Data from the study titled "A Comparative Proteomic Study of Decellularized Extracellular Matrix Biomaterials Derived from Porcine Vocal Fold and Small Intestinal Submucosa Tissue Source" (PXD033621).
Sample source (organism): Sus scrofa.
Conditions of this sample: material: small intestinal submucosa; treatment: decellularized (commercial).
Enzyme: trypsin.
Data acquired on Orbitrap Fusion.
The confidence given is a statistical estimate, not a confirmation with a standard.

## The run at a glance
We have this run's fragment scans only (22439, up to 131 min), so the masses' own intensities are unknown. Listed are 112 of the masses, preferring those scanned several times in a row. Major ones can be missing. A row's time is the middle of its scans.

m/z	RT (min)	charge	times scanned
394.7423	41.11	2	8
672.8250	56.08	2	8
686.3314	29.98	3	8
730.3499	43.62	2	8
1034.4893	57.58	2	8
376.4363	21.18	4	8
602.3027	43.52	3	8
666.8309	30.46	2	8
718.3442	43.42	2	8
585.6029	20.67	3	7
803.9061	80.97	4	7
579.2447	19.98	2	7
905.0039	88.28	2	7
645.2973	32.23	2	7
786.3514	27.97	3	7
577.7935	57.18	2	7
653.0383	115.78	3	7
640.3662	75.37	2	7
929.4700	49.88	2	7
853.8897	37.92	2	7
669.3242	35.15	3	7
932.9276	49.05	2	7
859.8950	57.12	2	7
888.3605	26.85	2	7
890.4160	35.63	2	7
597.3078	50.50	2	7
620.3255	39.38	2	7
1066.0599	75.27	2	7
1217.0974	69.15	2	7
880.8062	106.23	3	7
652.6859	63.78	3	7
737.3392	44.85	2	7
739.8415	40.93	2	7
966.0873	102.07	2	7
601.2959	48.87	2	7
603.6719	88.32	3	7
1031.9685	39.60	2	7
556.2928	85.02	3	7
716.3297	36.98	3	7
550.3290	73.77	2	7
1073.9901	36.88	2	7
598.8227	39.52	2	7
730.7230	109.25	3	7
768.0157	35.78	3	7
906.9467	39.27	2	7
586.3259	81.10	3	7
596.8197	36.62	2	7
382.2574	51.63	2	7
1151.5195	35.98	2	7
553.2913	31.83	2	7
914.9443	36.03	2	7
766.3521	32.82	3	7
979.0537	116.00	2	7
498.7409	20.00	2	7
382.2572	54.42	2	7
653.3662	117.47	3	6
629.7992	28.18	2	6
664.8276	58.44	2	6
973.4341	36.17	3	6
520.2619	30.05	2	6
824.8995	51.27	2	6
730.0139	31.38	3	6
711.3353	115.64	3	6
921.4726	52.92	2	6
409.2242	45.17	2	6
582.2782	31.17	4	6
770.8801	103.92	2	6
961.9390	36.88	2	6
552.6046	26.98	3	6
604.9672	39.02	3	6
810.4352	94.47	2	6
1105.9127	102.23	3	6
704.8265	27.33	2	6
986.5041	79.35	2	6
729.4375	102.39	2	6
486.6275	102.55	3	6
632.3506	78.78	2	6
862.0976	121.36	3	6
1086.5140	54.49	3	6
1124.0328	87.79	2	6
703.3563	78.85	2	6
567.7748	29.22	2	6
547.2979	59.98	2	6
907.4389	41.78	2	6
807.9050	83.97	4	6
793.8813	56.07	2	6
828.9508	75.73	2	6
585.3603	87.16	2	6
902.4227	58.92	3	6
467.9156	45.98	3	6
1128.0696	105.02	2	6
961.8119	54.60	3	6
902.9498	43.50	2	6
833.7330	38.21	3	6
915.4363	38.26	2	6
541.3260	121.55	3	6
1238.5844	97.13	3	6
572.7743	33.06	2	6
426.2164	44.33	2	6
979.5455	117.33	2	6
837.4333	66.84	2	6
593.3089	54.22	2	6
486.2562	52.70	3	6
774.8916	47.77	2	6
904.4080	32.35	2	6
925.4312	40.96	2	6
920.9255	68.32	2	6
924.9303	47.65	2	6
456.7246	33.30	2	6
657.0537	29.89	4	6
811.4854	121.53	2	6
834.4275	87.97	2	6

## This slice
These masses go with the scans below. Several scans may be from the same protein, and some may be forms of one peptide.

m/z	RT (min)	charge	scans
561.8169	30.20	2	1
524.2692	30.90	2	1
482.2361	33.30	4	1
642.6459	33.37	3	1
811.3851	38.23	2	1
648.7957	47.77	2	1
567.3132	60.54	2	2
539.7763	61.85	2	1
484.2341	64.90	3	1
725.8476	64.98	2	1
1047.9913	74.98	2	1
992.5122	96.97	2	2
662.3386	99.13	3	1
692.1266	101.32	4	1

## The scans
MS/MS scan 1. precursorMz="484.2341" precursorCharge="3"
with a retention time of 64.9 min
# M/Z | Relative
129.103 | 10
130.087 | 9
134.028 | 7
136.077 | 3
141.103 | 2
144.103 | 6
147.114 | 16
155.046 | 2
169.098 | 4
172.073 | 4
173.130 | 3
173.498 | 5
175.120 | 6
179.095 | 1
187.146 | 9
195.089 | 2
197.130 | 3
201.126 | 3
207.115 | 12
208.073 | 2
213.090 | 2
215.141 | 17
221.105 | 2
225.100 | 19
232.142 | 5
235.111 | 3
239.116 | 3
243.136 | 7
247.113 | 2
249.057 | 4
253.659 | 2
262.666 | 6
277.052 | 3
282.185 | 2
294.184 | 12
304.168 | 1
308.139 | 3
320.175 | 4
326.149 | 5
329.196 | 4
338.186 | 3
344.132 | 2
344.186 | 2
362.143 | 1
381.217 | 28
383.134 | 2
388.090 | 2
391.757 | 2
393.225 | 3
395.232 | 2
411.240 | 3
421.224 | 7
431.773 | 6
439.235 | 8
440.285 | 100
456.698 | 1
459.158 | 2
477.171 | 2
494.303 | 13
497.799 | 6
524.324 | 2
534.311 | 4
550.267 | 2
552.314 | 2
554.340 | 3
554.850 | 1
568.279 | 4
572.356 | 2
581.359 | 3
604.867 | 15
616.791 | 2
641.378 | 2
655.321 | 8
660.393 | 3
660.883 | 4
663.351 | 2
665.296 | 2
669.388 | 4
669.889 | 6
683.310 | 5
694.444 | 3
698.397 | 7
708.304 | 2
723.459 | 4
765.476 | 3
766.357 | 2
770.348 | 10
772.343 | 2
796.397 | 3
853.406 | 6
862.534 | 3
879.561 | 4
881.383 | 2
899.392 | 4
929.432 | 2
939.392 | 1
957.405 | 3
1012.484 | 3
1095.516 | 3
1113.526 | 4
Best candidate: ISHTLEDC[Carboxymethyl]ISFK (prob. 99%)
Fragment assignments: 147.114 = y1, 294.184 = y2, 381.217 = y3, 494.303 = y4, 655.321 = y5, 770.348 = y6, 899.392 = y7, 1012.484 = y8, 1113.526 = y9, 201.126 = b2, 338.186 = b3, 439.235 = b4, 796.397 = b7, 957.405 = b8, 129.103 = y1-H2O, 130.087 = y1-NH3, 881.383 = y7-H2O, 1095.516 = y9-H2O, 616.791 = y10-H2O++, 320.175 = b3-H2O, 421.224 = b4-H2O, 534.311 = b5-H2O, 663.351 = b6-H2O, 939.392 = b8-H2O, 173.130 = a2, 411.240 = a4, 308.139 = internal-SHT-H2O, 326.149 = internal-SHT, 344.132 = internal-C[Carboxymethyl]IS-H2O, 344.186 = internal-TLE, 362.143 = internal-C[Carboxymethyl]IS, 477.171 = internal-DC[Carboxymethyl]IS

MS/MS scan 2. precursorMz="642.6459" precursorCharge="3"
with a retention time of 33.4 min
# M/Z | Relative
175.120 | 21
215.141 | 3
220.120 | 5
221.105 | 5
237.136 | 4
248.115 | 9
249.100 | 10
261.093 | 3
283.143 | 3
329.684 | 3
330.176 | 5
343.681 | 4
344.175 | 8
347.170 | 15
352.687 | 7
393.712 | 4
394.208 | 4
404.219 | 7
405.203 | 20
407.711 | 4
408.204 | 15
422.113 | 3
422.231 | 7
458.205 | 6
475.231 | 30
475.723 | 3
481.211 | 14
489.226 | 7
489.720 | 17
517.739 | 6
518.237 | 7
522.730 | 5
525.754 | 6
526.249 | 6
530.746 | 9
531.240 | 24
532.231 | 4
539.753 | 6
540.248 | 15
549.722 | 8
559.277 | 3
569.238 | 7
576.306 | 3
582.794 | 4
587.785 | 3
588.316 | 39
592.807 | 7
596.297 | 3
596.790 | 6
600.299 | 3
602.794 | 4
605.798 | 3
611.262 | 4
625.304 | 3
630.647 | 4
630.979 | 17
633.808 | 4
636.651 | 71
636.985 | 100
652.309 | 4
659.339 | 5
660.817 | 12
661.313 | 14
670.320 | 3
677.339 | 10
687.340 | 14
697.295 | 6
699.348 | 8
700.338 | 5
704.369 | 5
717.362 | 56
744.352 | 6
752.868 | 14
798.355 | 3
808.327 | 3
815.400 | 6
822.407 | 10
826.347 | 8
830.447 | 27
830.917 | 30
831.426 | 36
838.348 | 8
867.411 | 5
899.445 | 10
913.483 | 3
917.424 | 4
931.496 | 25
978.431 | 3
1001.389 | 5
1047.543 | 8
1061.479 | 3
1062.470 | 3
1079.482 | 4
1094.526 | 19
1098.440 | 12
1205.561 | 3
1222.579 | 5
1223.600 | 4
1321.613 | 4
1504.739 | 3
Best candidate: QHRPGQQM[Dioxidation]TLEIQGDR (prob. 90%)
Fragment assignments: 175.120 = y1, 347.170 = y3, 475.231 = y4, 588.316 = y5, 717.362 = y6, 830.447 = y7, 931.496 = y8, 1094.526 = y9, 1222.579 = y10, 752.868 = y13++, 830.917 = y14++, 899.445 = y15++, 422.231 = b3, 576.306 = b5, 704.369 = b6, 352.687 = b6++, 458.205 = y4-NH3, 699.348 = y6-H2O, 700.338 = y6-NH3, 913.483 = y8-H2O, 1205.561 = y10-NH3, 602.794 = y10-H2O++, 744.352 = y13-NH3++, 822.407 = y14-NH3++, 248.115 = b2-H2O, 249.100 = b2-NH3, 404.219 = b3-H2O, 405.203 = b3-NH3, 559.277 = b5-NH3, 687.340 = b6-NH3, 343.681 = b6-H2O++, 344.175 = b6-NH3++, 815.400 = b7-NH3, 407.711 = b7-H2O++, 408.204 = b7-NH3++, 978.431 = b8-NH3, 489.226 = b8-H2O++, 489.720 = b8-NH3++, 1079.482 = b9-NH3, 539.753 = b9-H2O++, 540.248 = b9-NH3++, 596.297 = b10-H2O++, 596.790 = b10-NH3++, 1321.613 = b11-NH3, 660.817 = b11-H2O++, 661.313 = b11-NH3++, 867.411 = b15-H2O++, 636.651 = parent-H2O+++, 215.141 = internal-TL, 283.143 = internal-PGQ, 636.985 = parent-H2O+++ isotope, 831.426 = y14++ isotope

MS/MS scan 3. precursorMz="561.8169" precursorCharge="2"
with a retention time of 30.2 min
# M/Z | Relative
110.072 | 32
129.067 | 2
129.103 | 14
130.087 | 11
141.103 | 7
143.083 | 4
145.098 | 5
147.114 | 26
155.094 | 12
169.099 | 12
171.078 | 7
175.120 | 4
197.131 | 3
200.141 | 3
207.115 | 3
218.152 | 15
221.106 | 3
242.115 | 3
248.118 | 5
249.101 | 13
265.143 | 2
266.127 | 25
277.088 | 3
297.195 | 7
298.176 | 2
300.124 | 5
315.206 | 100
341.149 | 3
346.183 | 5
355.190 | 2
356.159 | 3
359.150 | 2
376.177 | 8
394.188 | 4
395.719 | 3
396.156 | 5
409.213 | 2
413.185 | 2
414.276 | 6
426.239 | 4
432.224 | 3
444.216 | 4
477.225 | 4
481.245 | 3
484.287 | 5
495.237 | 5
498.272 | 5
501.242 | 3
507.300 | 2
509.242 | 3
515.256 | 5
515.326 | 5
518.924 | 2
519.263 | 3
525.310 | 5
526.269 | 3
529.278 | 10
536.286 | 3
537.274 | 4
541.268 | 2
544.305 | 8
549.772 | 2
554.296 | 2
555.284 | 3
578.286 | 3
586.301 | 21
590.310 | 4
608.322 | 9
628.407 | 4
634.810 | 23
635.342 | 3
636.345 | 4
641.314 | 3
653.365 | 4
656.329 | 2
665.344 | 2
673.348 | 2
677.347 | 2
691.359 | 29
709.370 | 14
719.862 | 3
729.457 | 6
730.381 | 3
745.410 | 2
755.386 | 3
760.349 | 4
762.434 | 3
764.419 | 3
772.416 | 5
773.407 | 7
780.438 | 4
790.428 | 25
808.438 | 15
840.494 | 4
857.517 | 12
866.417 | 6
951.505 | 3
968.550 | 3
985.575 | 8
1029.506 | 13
Best candidate: HQQTLTVPAK (prob. 99%)
Fragment assignments: 147.114 = y1, 218.152 = y2, 315.206 = y3, 414.276 = y4, 515.326 = y5, 628.407 = y6, 729.457 = y7, 857.517 = y8, 985.575 = y9, 266.127 = b2, 394.188 = b3, 495.237 = b4, 608.322 = b5, 709.370 = b6, 355.190 = b6++, 808.438 = b7, 129.103 = y1-H2O, 130.087 = y1-NH3, 200.141 = y2-H2O, 297.195 = y3-H2O, 298.176 = y3-NH3, 840.494 = y8-NH3, 968.550 = y9-NH3, 484.287 = y9-H2O++, 248.118 = b2-H2O, 249.101 = b2-NH3, 376.177 = b3-H2O, 477.225 = b4-H2O, 590.310 = b5-H2O, 691.359 = b6-H2O, 346.183 = b6-H2O++, 790.428 = b7-H2O, 395.719 = b7-H2O++, 141.103 = internal-PA-CO, 169.099 = internal-PA, 197.131 = internal-VP, 110.072 = H immonium

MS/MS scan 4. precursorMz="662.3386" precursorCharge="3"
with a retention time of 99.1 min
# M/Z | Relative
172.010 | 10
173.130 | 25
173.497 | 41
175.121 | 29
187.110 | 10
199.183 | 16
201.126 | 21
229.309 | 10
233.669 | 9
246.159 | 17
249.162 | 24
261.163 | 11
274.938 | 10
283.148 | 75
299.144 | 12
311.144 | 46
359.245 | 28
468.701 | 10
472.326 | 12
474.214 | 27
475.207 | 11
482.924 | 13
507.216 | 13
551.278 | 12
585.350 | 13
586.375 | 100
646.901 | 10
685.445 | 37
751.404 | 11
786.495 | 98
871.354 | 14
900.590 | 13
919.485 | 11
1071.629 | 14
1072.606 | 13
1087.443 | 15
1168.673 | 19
Best candidate: FYYIDDPN[Deamidated]GLTVNIIAR (prob. 95%)
Fragment assignments: 175.121 = y1, 246.159 = y2, 359.245 = y3, 472.326 = y4, 586.375 = y5, 685.445 = y6, 786.495 = y7, 1071.629 = y10, 1168.673 = y11, 919.485 = y16++, 311.144 = b2, 474.214 = b3, 283.148 = a2, 173.130 = internal-TV-CO, 201.126 = internal-TV, 507.216 = internal-YIDD

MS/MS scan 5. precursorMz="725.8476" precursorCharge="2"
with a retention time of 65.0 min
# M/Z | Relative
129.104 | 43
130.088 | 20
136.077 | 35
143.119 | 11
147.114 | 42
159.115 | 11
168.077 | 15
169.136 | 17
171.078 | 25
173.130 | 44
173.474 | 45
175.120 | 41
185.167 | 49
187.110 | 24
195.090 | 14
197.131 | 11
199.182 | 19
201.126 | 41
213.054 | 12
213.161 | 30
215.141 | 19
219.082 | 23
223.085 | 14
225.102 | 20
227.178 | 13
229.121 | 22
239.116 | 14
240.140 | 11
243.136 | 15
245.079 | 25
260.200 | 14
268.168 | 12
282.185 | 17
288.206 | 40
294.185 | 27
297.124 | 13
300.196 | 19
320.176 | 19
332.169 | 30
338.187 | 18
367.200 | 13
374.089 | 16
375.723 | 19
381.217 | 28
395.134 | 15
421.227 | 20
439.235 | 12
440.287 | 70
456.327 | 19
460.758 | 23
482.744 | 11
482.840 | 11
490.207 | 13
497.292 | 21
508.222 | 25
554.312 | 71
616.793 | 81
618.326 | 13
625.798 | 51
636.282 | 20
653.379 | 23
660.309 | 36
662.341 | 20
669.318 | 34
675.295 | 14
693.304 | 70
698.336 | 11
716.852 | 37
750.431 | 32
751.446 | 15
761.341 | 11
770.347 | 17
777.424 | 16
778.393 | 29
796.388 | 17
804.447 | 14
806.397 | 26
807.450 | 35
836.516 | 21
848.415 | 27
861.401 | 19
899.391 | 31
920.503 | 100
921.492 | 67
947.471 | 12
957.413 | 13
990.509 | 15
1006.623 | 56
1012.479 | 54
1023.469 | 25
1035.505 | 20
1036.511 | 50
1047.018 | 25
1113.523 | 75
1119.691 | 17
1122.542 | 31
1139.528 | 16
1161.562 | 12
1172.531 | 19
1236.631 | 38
Same neutral mass as scan 1, in a different charge state and at about the same time. Recurring here: scan 1's b8, y1, y2, y3, y6, y7, y8 and y9.
Best candidate: ISHTLEDC[Carboxymethyl]ISFK (prob. 99%)
Fragment assignments: 147.114 = y1, 294.185 = y2, 381.217 = y3, 770.347 = y6, 899.391 = y7, 1012.479 = y8, 1113.523 = y9, 625.798 = y10++, 669.318 = y11++, 201.126 = b2, 338.187 = b3, 439.235 = b4, 796.388 = b7, 957.413 = b8, 129.104 = y1-H2O, 130.088 = y1-NH3, 616.793 = y10-H2O++, 660.309 = y11-H2O++, 320.176 = b3-H2O, 421.227 = b4-H2O, 1139.528 = b10-H2O, 173.130 = a2, 716.852 = parent-H2O++

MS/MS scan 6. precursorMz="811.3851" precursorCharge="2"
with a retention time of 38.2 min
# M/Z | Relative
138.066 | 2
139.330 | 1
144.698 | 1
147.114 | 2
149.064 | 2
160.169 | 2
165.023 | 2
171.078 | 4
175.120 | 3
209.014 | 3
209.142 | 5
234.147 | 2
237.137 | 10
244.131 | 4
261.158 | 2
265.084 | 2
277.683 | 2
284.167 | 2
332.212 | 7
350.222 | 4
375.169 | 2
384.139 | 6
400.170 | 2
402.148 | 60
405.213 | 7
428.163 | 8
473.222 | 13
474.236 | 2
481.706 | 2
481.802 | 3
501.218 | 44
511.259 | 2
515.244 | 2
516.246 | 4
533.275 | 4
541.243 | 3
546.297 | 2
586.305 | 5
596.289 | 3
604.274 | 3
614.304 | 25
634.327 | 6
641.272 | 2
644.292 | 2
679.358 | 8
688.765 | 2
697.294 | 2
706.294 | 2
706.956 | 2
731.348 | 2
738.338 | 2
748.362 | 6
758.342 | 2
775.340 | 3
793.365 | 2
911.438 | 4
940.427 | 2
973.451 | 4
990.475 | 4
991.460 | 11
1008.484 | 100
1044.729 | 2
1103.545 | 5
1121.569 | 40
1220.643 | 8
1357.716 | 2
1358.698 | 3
Best candidate: TM[Dioxidation]HVLPYNTQGNSK (prob. 85%)
Fragment assignments: 147.114 = y1, 234.147 = y2, 405.213 = y4, 533.275 = y5, 634.327 = y6, 748.362 = y7, 911.438 = y8, 1008.484 = y9, 1121.569 = y10, 1220.643 = y11, 1357.716 = y12, 679.358 = y12++, 265.084 = b2, 402.148 = b3, 501.218 = b4, 614.304 = b5, 738.338 = b13++, 516.246 = y5-NH3, 731.348 = y7-NH3, 990.475 = y9-H2O, 991.460 = y9-NH3, 1103.545 = y10-H2O, 384.139 = b3-H2O, 596.289 = b5-H2O, 473.222 = a4, 586.305 = a5, 209.142 = internal-HV-CO, 237.137 = internal-HV, 350.222 = internal-HVL, 375.169 = internal-PYN, 400.170 = internal-M[Dioxidation]HV, 604.274 = internal-PYNTQ

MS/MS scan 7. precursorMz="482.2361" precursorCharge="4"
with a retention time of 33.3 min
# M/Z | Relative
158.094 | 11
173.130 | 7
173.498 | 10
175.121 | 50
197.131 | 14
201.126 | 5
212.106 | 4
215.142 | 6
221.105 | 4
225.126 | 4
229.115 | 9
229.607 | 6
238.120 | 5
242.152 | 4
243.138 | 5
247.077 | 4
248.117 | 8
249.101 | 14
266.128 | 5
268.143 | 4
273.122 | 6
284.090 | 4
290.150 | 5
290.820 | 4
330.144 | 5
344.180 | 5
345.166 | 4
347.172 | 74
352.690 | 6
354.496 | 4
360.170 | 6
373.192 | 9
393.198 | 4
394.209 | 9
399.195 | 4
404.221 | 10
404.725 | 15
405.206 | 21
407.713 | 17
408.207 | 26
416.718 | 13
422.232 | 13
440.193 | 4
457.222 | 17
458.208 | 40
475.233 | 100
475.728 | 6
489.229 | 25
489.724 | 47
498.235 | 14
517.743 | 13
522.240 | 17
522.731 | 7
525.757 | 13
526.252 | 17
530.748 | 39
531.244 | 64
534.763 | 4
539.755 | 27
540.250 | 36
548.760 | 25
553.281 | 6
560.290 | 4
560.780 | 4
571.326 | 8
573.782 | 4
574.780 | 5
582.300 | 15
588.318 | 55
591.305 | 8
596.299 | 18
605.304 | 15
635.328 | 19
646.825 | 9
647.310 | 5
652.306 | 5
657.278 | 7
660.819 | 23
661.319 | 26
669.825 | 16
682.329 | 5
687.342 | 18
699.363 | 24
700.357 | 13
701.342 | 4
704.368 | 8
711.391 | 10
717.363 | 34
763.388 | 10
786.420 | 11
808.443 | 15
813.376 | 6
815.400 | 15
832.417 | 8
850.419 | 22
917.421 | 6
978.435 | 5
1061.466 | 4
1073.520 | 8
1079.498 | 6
The same neutral mass as scan 2, in a different charge state and at about the same time. Shared peaks include scan 2's b3, b6, b6++, y1, y3, y4, y5 and y6.
Best candidate: QHRPGQQM[Dioxidation]TLEIQGDR (prob. 90%)
Fragment assignments: 175.121 = y1, 290.150 = y2, 347.172 = y3, 475.233 = y4, 238.120 = y4++, 588.318 = y5, 717.363 = y6, 266.128 = b2, 422.232 = b3, 704.368 = b6, 352.690 = b6++, 416.718 = b7++, 498.235 = b8++, 548.760 = b9++, 605.304 = b10++, 669.825 = b11++, 158.094 = y1-NH3, 273.122 = y2-NH3, 330.144 = y3-NH3, 457.222 = y4-H2O, 458.208 = y4-NH3, 229.115 = y4-H2O++, 229.607 = y4-NH3++, 248.117 = b2-H2O, 249.101 = b2-NH3, 404.221 = b3-H2O, 405.206 = b3-NH3, 687.342 = b6-NH3, 815.400 = b7-NH3, 407.713 = b7-H2O++, 408.207 = b7-NH3++, 978.435 = b8-NH3, 489.229 = b8-H2O++, 489.724 = b8-NH3++, 539.755 = b9-H2O++, 540.250 = b9-NH3++, 596.299 = b10-H2O++, 660.819 = b11-H2O++, 197.131 = internal-TL-H2O, 215.142 = internal-TL, 225.126 = internal-LE-H2O, 242.152 = internal-IQ, 243.138 = internal-LE, 661.319 = b11-H2O++ isotope

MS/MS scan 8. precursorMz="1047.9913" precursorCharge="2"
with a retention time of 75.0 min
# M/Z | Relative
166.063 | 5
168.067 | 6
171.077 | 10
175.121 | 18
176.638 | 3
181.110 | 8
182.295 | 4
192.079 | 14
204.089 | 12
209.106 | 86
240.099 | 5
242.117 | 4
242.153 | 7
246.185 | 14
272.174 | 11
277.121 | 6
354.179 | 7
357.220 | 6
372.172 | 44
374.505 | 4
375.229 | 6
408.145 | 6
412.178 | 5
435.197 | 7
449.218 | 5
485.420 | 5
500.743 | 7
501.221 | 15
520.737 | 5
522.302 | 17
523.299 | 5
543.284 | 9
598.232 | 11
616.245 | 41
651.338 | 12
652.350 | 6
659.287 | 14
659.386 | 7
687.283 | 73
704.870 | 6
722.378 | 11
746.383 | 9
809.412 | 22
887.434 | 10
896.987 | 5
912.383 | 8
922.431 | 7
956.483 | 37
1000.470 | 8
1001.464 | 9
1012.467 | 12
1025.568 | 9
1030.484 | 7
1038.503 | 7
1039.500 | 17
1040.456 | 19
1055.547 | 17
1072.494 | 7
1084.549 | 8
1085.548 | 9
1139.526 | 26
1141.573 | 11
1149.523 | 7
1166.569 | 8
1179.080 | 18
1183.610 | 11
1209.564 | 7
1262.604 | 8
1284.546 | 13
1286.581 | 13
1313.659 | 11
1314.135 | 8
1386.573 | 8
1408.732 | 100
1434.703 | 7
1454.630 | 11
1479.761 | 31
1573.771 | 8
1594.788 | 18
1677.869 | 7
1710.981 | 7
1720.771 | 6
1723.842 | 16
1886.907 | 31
Best candidate: AHYEDAPQQVFSAEFEVK (prob. 99%)
Fragment assignments: 246.185 = y2, 375.229 = y3, 522.302 = y4, 651.338 = y5, 722.378 = y6, 809.412 = y7, 956.483 = y8, 1055.547 = y9, 1183.610 = y10, 1408.732 = y12, 704.870 = y12++, 1479.761 = y13, 1594.788 = y14, 1723.842 = y15, 1886.907 = y16, 1012.467 = y17++, 209.106 = b2, 372.172 = b3, 501.221 = b4, 616.245 = b5, 687.283 = b6, 912.383 = b8, 1040.456 = b9, 520.737 = b9++, 1139.526 = b10, 1286.581 = b11, 1720.771 = b15, 357.220 = y3-H2O, 1166.569 = y10-NH3, 598.232 = b5-H2O, 181.110 = a2, 659.287 = a6, 1039.500 = parent-NH3++, 277.121 = internal-EF, 354.179 = internal-PQQ, 408.145 = internal-YED

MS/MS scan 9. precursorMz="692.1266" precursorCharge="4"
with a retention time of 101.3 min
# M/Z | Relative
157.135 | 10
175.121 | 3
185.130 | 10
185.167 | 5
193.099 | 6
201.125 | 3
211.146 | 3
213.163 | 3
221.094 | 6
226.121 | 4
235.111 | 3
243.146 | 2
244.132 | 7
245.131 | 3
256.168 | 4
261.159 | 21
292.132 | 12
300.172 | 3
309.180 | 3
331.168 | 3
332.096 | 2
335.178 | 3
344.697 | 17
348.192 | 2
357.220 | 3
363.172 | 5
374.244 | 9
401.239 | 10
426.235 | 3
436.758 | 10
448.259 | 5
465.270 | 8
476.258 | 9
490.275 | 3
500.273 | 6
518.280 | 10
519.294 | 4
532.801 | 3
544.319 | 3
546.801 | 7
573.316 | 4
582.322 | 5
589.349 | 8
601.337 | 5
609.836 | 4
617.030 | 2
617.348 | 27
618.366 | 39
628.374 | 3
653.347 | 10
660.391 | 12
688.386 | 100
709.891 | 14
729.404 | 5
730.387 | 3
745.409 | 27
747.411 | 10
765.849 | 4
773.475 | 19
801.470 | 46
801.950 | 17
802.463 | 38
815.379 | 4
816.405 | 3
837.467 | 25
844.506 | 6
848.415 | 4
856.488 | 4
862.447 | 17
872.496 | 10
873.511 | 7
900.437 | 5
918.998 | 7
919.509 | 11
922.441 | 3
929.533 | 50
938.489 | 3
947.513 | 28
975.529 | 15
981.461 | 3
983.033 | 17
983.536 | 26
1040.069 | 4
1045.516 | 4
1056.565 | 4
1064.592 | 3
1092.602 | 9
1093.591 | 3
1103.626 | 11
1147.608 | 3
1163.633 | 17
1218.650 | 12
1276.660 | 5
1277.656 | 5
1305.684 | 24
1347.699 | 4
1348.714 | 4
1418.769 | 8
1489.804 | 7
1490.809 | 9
Best candidate: RPYTVAIAGYALALSDKLDEPFLNK (prob. 99%)
Fragment assignments: 261.159 = y2, 374.244 = y3, 618.366 = y5, 747.411 = y6, 862.447 = y7, 975.529 = y8, 1103.626 = y9, 1218.650 = y10, 609.836 = y10++, 1305.684 = y11, 653.347 = y11++, 1418.769 = y12, 709.891 = y12++, 1489.804 = y13, 745.409 = y13++, 801.950 = y14++, 837.467 = y15++, 918.998 = y16++, 947.513 = y17++, 983.033 = y18++, 518.280 = b4, 617.348 = b5, 309.180 = b5++, 688.386 = b6, 344.697 = b6++, 801.470 = b7, 401.239 = b7++, 436.758 = b8++, 929.533 = b9, 465.270 = b9++, 1092.602 = b10, 546.801 = b10++, 1163.633 = b11, 582.322 = b11++, 243.146 = y2-H2O, 244.132 = y2-NH3, 357.220 = y3-NH3, 601.337 = y5-NH3, 729.404 = y6-H2O, 730.387 = y6-NH3, 500.273 = b4-H2O, 300.172 = b5-H2O++, 573.316 = b11-H2O++, 589.349 = a5, 660.391 = a6, 773.475 = a7, 157.135 = internal-AI-CO, 185.130 = internal-AI, 193.099 = internal-GY-CO, 201.125 = internal-TV, 221.094 = internal-GY, 235.111 = internal-YA, 245.131 = internal-PF, 256.168 = internal-AIA, 292.132 = internal-AGY, 363.172 = internal-AGYA, 983.536 = y18++ isotope, 1490.809 = y13 isotope

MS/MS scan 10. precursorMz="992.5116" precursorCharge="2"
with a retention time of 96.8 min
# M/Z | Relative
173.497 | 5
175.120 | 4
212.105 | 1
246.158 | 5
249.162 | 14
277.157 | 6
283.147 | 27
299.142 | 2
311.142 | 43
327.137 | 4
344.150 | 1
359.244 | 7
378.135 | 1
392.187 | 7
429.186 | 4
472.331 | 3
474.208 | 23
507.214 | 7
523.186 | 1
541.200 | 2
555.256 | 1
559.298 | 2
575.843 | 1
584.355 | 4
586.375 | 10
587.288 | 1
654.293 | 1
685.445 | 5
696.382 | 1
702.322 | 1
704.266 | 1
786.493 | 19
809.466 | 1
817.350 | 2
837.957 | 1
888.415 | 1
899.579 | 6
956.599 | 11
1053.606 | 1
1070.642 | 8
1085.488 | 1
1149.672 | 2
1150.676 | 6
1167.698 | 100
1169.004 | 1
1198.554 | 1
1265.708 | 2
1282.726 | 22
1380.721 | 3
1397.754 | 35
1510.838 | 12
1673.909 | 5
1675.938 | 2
Relative to scan 4, this peptide measures about 0.99 Da lighter. The peaks in common include scan 4's b3, y1, y2, y3, y4, y5, y6 and y7. Shifted by that mass: scan 4's y10 to 1070.642, y11 to 1167.698.
Best candidate: FYYIDDPNGLTVNIIAR (prob. 99%)
Fragment assignments: 175.120 = y1, 246.158 = y2, 359.244 = y3, 472.331 = y4, 586.375 = y5, 685.445 = y6, 786.493 = y7, 899.579 = y8, 956.599 = y9, 1070.642 = y10, 1167.698 = y11, 584.355 = y11++, 1282.726 = y12, 1397.754 = y13, 1510.838 = y14, 1673.909 = y15, 311.142 = b2, 474.208 = b3, 587.288 = b4, 702.322 = b5, 817.350 = b6, 1198.554 = b10, 1150.676 = y11-NH3, 575.843 = y11-NH3++, 1265.708 = y12-NH3, 1380.721 = y13-NH3, 283.147 = a2, 559.298 = a4, 212.105 = internal-PN, 249.162 = internal-YI-CO, 277.157 = internal-YI, 299.142 = internal-YY-CO, 327.137 = internal-YY, 344.150 = internal-IDD, 392.187 = internal-YID, 507.214 = internal-YIDD

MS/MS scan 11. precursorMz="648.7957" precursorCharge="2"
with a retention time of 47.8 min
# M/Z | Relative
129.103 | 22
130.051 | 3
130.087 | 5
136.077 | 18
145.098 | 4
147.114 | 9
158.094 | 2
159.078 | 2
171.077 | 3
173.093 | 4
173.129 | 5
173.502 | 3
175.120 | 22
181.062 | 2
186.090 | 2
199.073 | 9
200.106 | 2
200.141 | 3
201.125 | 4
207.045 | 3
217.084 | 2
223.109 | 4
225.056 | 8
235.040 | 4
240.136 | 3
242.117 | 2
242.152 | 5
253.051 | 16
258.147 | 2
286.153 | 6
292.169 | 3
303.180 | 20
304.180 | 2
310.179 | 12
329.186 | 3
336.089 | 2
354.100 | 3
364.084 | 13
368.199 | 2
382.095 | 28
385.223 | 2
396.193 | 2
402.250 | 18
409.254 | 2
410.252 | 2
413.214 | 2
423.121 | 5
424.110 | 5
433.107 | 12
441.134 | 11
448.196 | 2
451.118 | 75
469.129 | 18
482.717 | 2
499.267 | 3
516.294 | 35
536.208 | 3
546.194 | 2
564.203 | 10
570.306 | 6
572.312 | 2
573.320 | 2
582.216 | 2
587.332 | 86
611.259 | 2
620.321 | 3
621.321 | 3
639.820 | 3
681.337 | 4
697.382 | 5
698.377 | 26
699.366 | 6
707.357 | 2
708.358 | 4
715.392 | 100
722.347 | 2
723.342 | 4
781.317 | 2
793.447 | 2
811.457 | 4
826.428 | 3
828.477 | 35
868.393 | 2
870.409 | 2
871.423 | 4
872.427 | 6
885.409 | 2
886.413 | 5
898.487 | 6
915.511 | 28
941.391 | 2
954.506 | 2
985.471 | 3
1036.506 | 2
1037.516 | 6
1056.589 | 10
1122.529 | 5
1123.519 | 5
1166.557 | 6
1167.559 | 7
Best candidate: C[Trioxidation]TESLQANVQR (prob. 85%)
Fragment assignments: 175.120 = y1, 303.180 = y2, 402.250 = y3, 516.294 = y4, 587.332 = y5, 715.392 = y6, 828.477 = y7, 915.511 = y8, 253.051 = b2, 382.095 = b3, 469.129 = b4, 582.216 = b5, 781.317 = b7, 158.094 = y1-NH3, 286.153 = y2-NH3, 385.223 = y3-NH3, 499.267 = y4-NH3, 570.306 = y5-NH3, 811.457 = y7-NH3, 898.487 = y8-NH3, 235.040 = b2-H2O, 364.084 = b3-H2O, 451.118 = b4-H2O, 564.203 = b5-H2O, 225.056 = a2, 354.100 = a3, 441.134 = a4, 173.129 = internal-SL-CO, 186.090 = internal-AN, 199.073 = internal-ES-H2O, 200.106 = internal-QA, 201.125 = internal-SL, 217.084 = internal-ES, 242.152 = internal-LQ, 329.186 = internal-SLQ

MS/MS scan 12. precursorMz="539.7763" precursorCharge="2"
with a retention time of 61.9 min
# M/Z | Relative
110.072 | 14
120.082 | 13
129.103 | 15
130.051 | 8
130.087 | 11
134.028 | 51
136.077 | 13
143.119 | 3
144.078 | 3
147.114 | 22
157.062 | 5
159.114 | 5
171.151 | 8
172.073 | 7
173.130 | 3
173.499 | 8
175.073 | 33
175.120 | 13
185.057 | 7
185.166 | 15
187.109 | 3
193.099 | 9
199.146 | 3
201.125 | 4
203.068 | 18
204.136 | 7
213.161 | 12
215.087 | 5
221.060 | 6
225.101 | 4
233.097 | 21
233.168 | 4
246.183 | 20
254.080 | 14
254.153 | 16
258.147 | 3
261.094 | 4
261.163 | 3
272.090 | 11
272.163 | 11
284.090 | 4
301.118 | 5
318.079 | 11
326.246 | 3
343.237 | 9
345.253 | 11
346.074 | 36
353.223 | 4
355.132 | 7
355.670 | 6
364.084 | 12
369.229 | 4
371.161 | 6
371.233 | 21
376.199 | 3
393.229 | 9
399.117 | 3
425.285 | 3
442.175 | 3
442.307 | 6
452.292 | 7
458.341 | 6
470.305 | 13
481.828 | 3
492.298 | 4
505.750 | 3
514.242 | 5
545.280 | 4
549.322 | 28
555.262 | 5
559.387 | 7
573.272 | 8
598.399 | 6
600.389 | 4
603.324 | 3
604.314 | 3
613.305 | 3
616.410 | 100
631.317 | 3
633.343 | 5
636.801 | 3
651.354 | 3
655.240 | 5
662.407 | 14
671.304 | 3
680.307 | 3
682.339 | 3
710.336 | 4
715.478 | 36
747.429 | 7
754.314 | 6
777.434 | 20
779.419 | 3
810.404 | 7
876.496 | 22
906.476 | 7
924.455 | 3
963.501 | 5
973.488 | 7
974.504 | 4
Best candidate: DSC[Carboxymethyl]VGTLVVK (prob. 99%)
Fragment assignments: 147.114 = y1, 246.183 = y2, 345.253 = y3, 458.341 = y4, 559.387 = y5, 616.410 = y6, 715.478 = y7, 876.496 = y8, 203.068 = b2, 364.084 = b3, 129.103 = y1-H2O, 130.087 = y1-NH3, 598.399 = y6-H2O, 185.057 = b2-H2O, 346.074 = b3-H2O, 175.073 = a2, 254.153 = internal-GTL-H2O, 258.147 = internal-VGT, 272.163 = internal-GTL, 371.233 = internal-VGTL

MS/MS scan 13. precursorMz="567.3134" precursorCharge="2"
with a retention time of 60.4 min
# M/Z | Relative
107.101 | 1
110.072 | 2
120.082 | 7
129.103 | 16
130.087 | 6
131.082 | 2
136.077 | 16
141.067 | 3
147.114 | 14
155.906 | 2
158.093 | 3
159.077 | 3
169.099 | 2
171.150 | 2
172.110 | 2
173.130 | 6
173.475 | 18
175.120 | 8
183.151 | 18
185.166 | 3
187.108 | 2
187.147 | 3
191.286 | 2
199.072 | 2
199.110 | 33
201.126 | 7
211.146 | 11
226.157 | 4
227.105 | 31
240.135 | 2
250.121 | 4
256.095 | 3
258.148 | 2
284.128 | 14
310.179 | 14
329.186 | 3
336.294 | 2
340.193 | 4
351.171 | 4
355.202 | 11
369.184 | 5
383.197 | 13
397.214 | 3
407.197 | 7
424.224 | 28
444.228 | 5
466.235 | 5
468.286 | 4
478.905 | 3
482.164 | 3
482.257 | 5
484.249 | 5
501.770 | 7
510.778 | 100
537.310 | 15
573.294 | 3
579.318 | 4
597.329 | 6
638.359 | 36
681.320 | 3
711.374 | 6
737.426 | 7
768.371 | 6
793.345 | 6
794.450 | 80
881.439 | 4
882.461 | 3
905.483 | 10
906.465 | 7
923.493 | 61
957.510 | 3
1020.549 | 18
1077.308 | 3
Best candidate: LPEGVTINYK (prob. 99%)
Fragment assignments: 147.114 = y1, 310.179 = y2, 424.224 = y3, 537.310 = y4, 638.359 = y5, 737.426 = y6, 794.450 = y7, 923.493 = y8, 1020.549 = y9, 510.778 = y9++, 211.146 = b2, 340.193 = b3, 397.214 = b4, 597.329 = b6, 129.103 = y1-H2O, 130.087 = y1-NH3, 407.197 = y3-NH3, 905.483 = y8-H2O, 906.465 = y8-NH3, 501.770 = y9-H2O++, 579.318 = b6-H2O, 183.151 = a2, 173.130 = internal-VT-CO, 199.110 = internal-PE-CO, 201.126 = internal-VT, 227.105 = internal-PE, 240.135 = internal-GVT-H2O, 258.148 = internal-GVT, 284.128 = internal-PEG, 329.186 = internal-TIN, 383.197 = internal-PEGV, 484.249 = internal-PEGVT, 136.077 = Y immonium

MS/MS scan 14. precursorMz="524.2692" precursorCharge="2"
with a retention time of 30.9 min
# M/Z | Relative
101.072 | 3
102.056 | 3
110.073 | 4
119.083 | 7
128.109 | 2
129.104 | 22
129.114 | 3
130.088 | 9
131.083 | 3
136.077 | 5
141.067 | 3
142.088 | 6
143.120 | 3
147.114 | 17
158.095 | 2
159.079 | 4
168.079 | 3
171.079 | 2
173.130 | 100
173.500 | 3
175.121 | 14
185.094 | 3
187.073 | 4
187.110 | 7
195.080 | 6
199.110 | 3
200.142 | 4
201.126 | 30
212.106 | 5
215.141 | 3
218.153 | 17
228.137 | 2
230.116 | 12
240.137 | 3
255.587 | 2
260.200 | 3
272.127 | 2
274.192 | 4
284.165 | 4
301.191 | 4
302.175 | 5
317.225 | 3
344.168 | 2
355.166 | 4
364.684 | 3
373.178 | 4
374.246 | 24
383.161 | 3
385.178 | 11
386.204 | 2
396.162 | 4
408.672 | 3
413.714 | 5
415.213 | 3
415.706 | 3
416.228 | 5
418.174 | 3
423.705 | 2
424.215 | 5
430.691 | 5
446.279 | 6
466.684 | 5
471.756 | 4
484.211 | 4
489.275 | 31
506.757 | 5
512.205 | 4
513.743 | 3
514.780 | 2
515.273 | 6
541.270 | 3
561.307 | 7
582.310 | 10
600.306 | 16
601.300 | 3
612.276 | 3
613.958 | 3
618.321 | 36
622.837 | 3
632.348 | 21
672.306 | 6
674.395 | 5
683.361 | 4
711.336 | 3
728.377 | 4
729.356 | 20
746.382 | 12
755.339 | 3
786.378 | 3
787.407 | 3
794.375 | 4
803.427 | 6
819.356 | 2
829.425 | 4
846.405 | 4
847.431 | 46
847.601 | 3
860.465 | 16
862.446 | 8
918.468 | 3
Best candidate: SLTQEDGVAK (prob. 99%)
Fragment assignments: 147.114 = y1, 218.153 = y2, 317.225 = y3, 374.246 = y4, 489.275 = y5, 618.321 = y6, 746.382 = y7, 847.431 = y8, 424.215 = y8++, 201.126 = b2, 302.175 = b3, 129.104 = y1-H2O, 130.088 = y1-NH3, 200.142 = y2-H2O, 600.306 = y6-H2O, 601.300 = y6-NH3, 728.377 = y7-H2O, 729.356 = y7-NH3, 364.684 = y7-H2O++, 829.425 = y8-H2O, 415.213 = y8-H2O++, 415.706 = y8-NH3++, 471.756 = y9-H2O++, 284.165 = b3-H2O, 541.270 = b5-H2O, 173.130 = a2, 515.273 = parent-H2O++, 212.106 = internal-TQ-H2O, 215.141 = internal-LT, 228.137 = internal-GVA, 230.116 = internal-TQ, 272.127 = internal-DGV, 101.072 = Q immonium, 102.056 = E immonium

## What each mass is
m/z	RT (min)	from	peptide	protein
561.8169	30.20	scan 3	HQQTLTVPAK	C3
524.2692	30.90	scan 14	SLTQEDGVAK	C3
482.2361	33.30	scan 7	QHRPGQQM[Dioxidation]TLEIQGDR	a variant or close relative of C3
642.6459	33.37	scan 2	QHRPGQQM[Dioxidation]TLEIQGDR	a variant or close relative of C3
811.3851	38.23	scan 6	TM[Dioxidation]HVLPYNTQGNSK	C3
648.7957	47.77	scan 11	C[Trioxidation]TESLQANVQR	60S ribosomal protein L13 (A0A8D0RLQ4)
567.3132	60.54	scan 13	LPEGVTINYK	ITGB1
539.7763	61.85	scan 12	DSC[Carboxymethyl]VGTLVVK	C3
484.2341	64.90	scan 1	ISHTLEDC[Carboxymethyl]ISFK	C3
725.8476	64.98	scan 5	ISHTLEDC[Carboxymethyl]ISFK	C3
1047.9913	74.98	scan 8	AHYEDAPQQVFSAEFEVK	C3
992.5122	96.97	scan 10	FYYIDDPNGLTVNIIAR	C3
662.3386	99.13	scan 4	FYYIDDPN[Deamidated]GLTVNIIAR	C3
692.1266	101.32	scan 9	RPYTVAIAGYALALSDKLDEPFLNK	C3

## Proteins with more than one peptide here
- Scans 1, 2, 3, 4, 5, 6, 7, 8, 9, 10, 12 and 14: 9 peptides of Complement C3 (C3, P01025) or of its close relatives.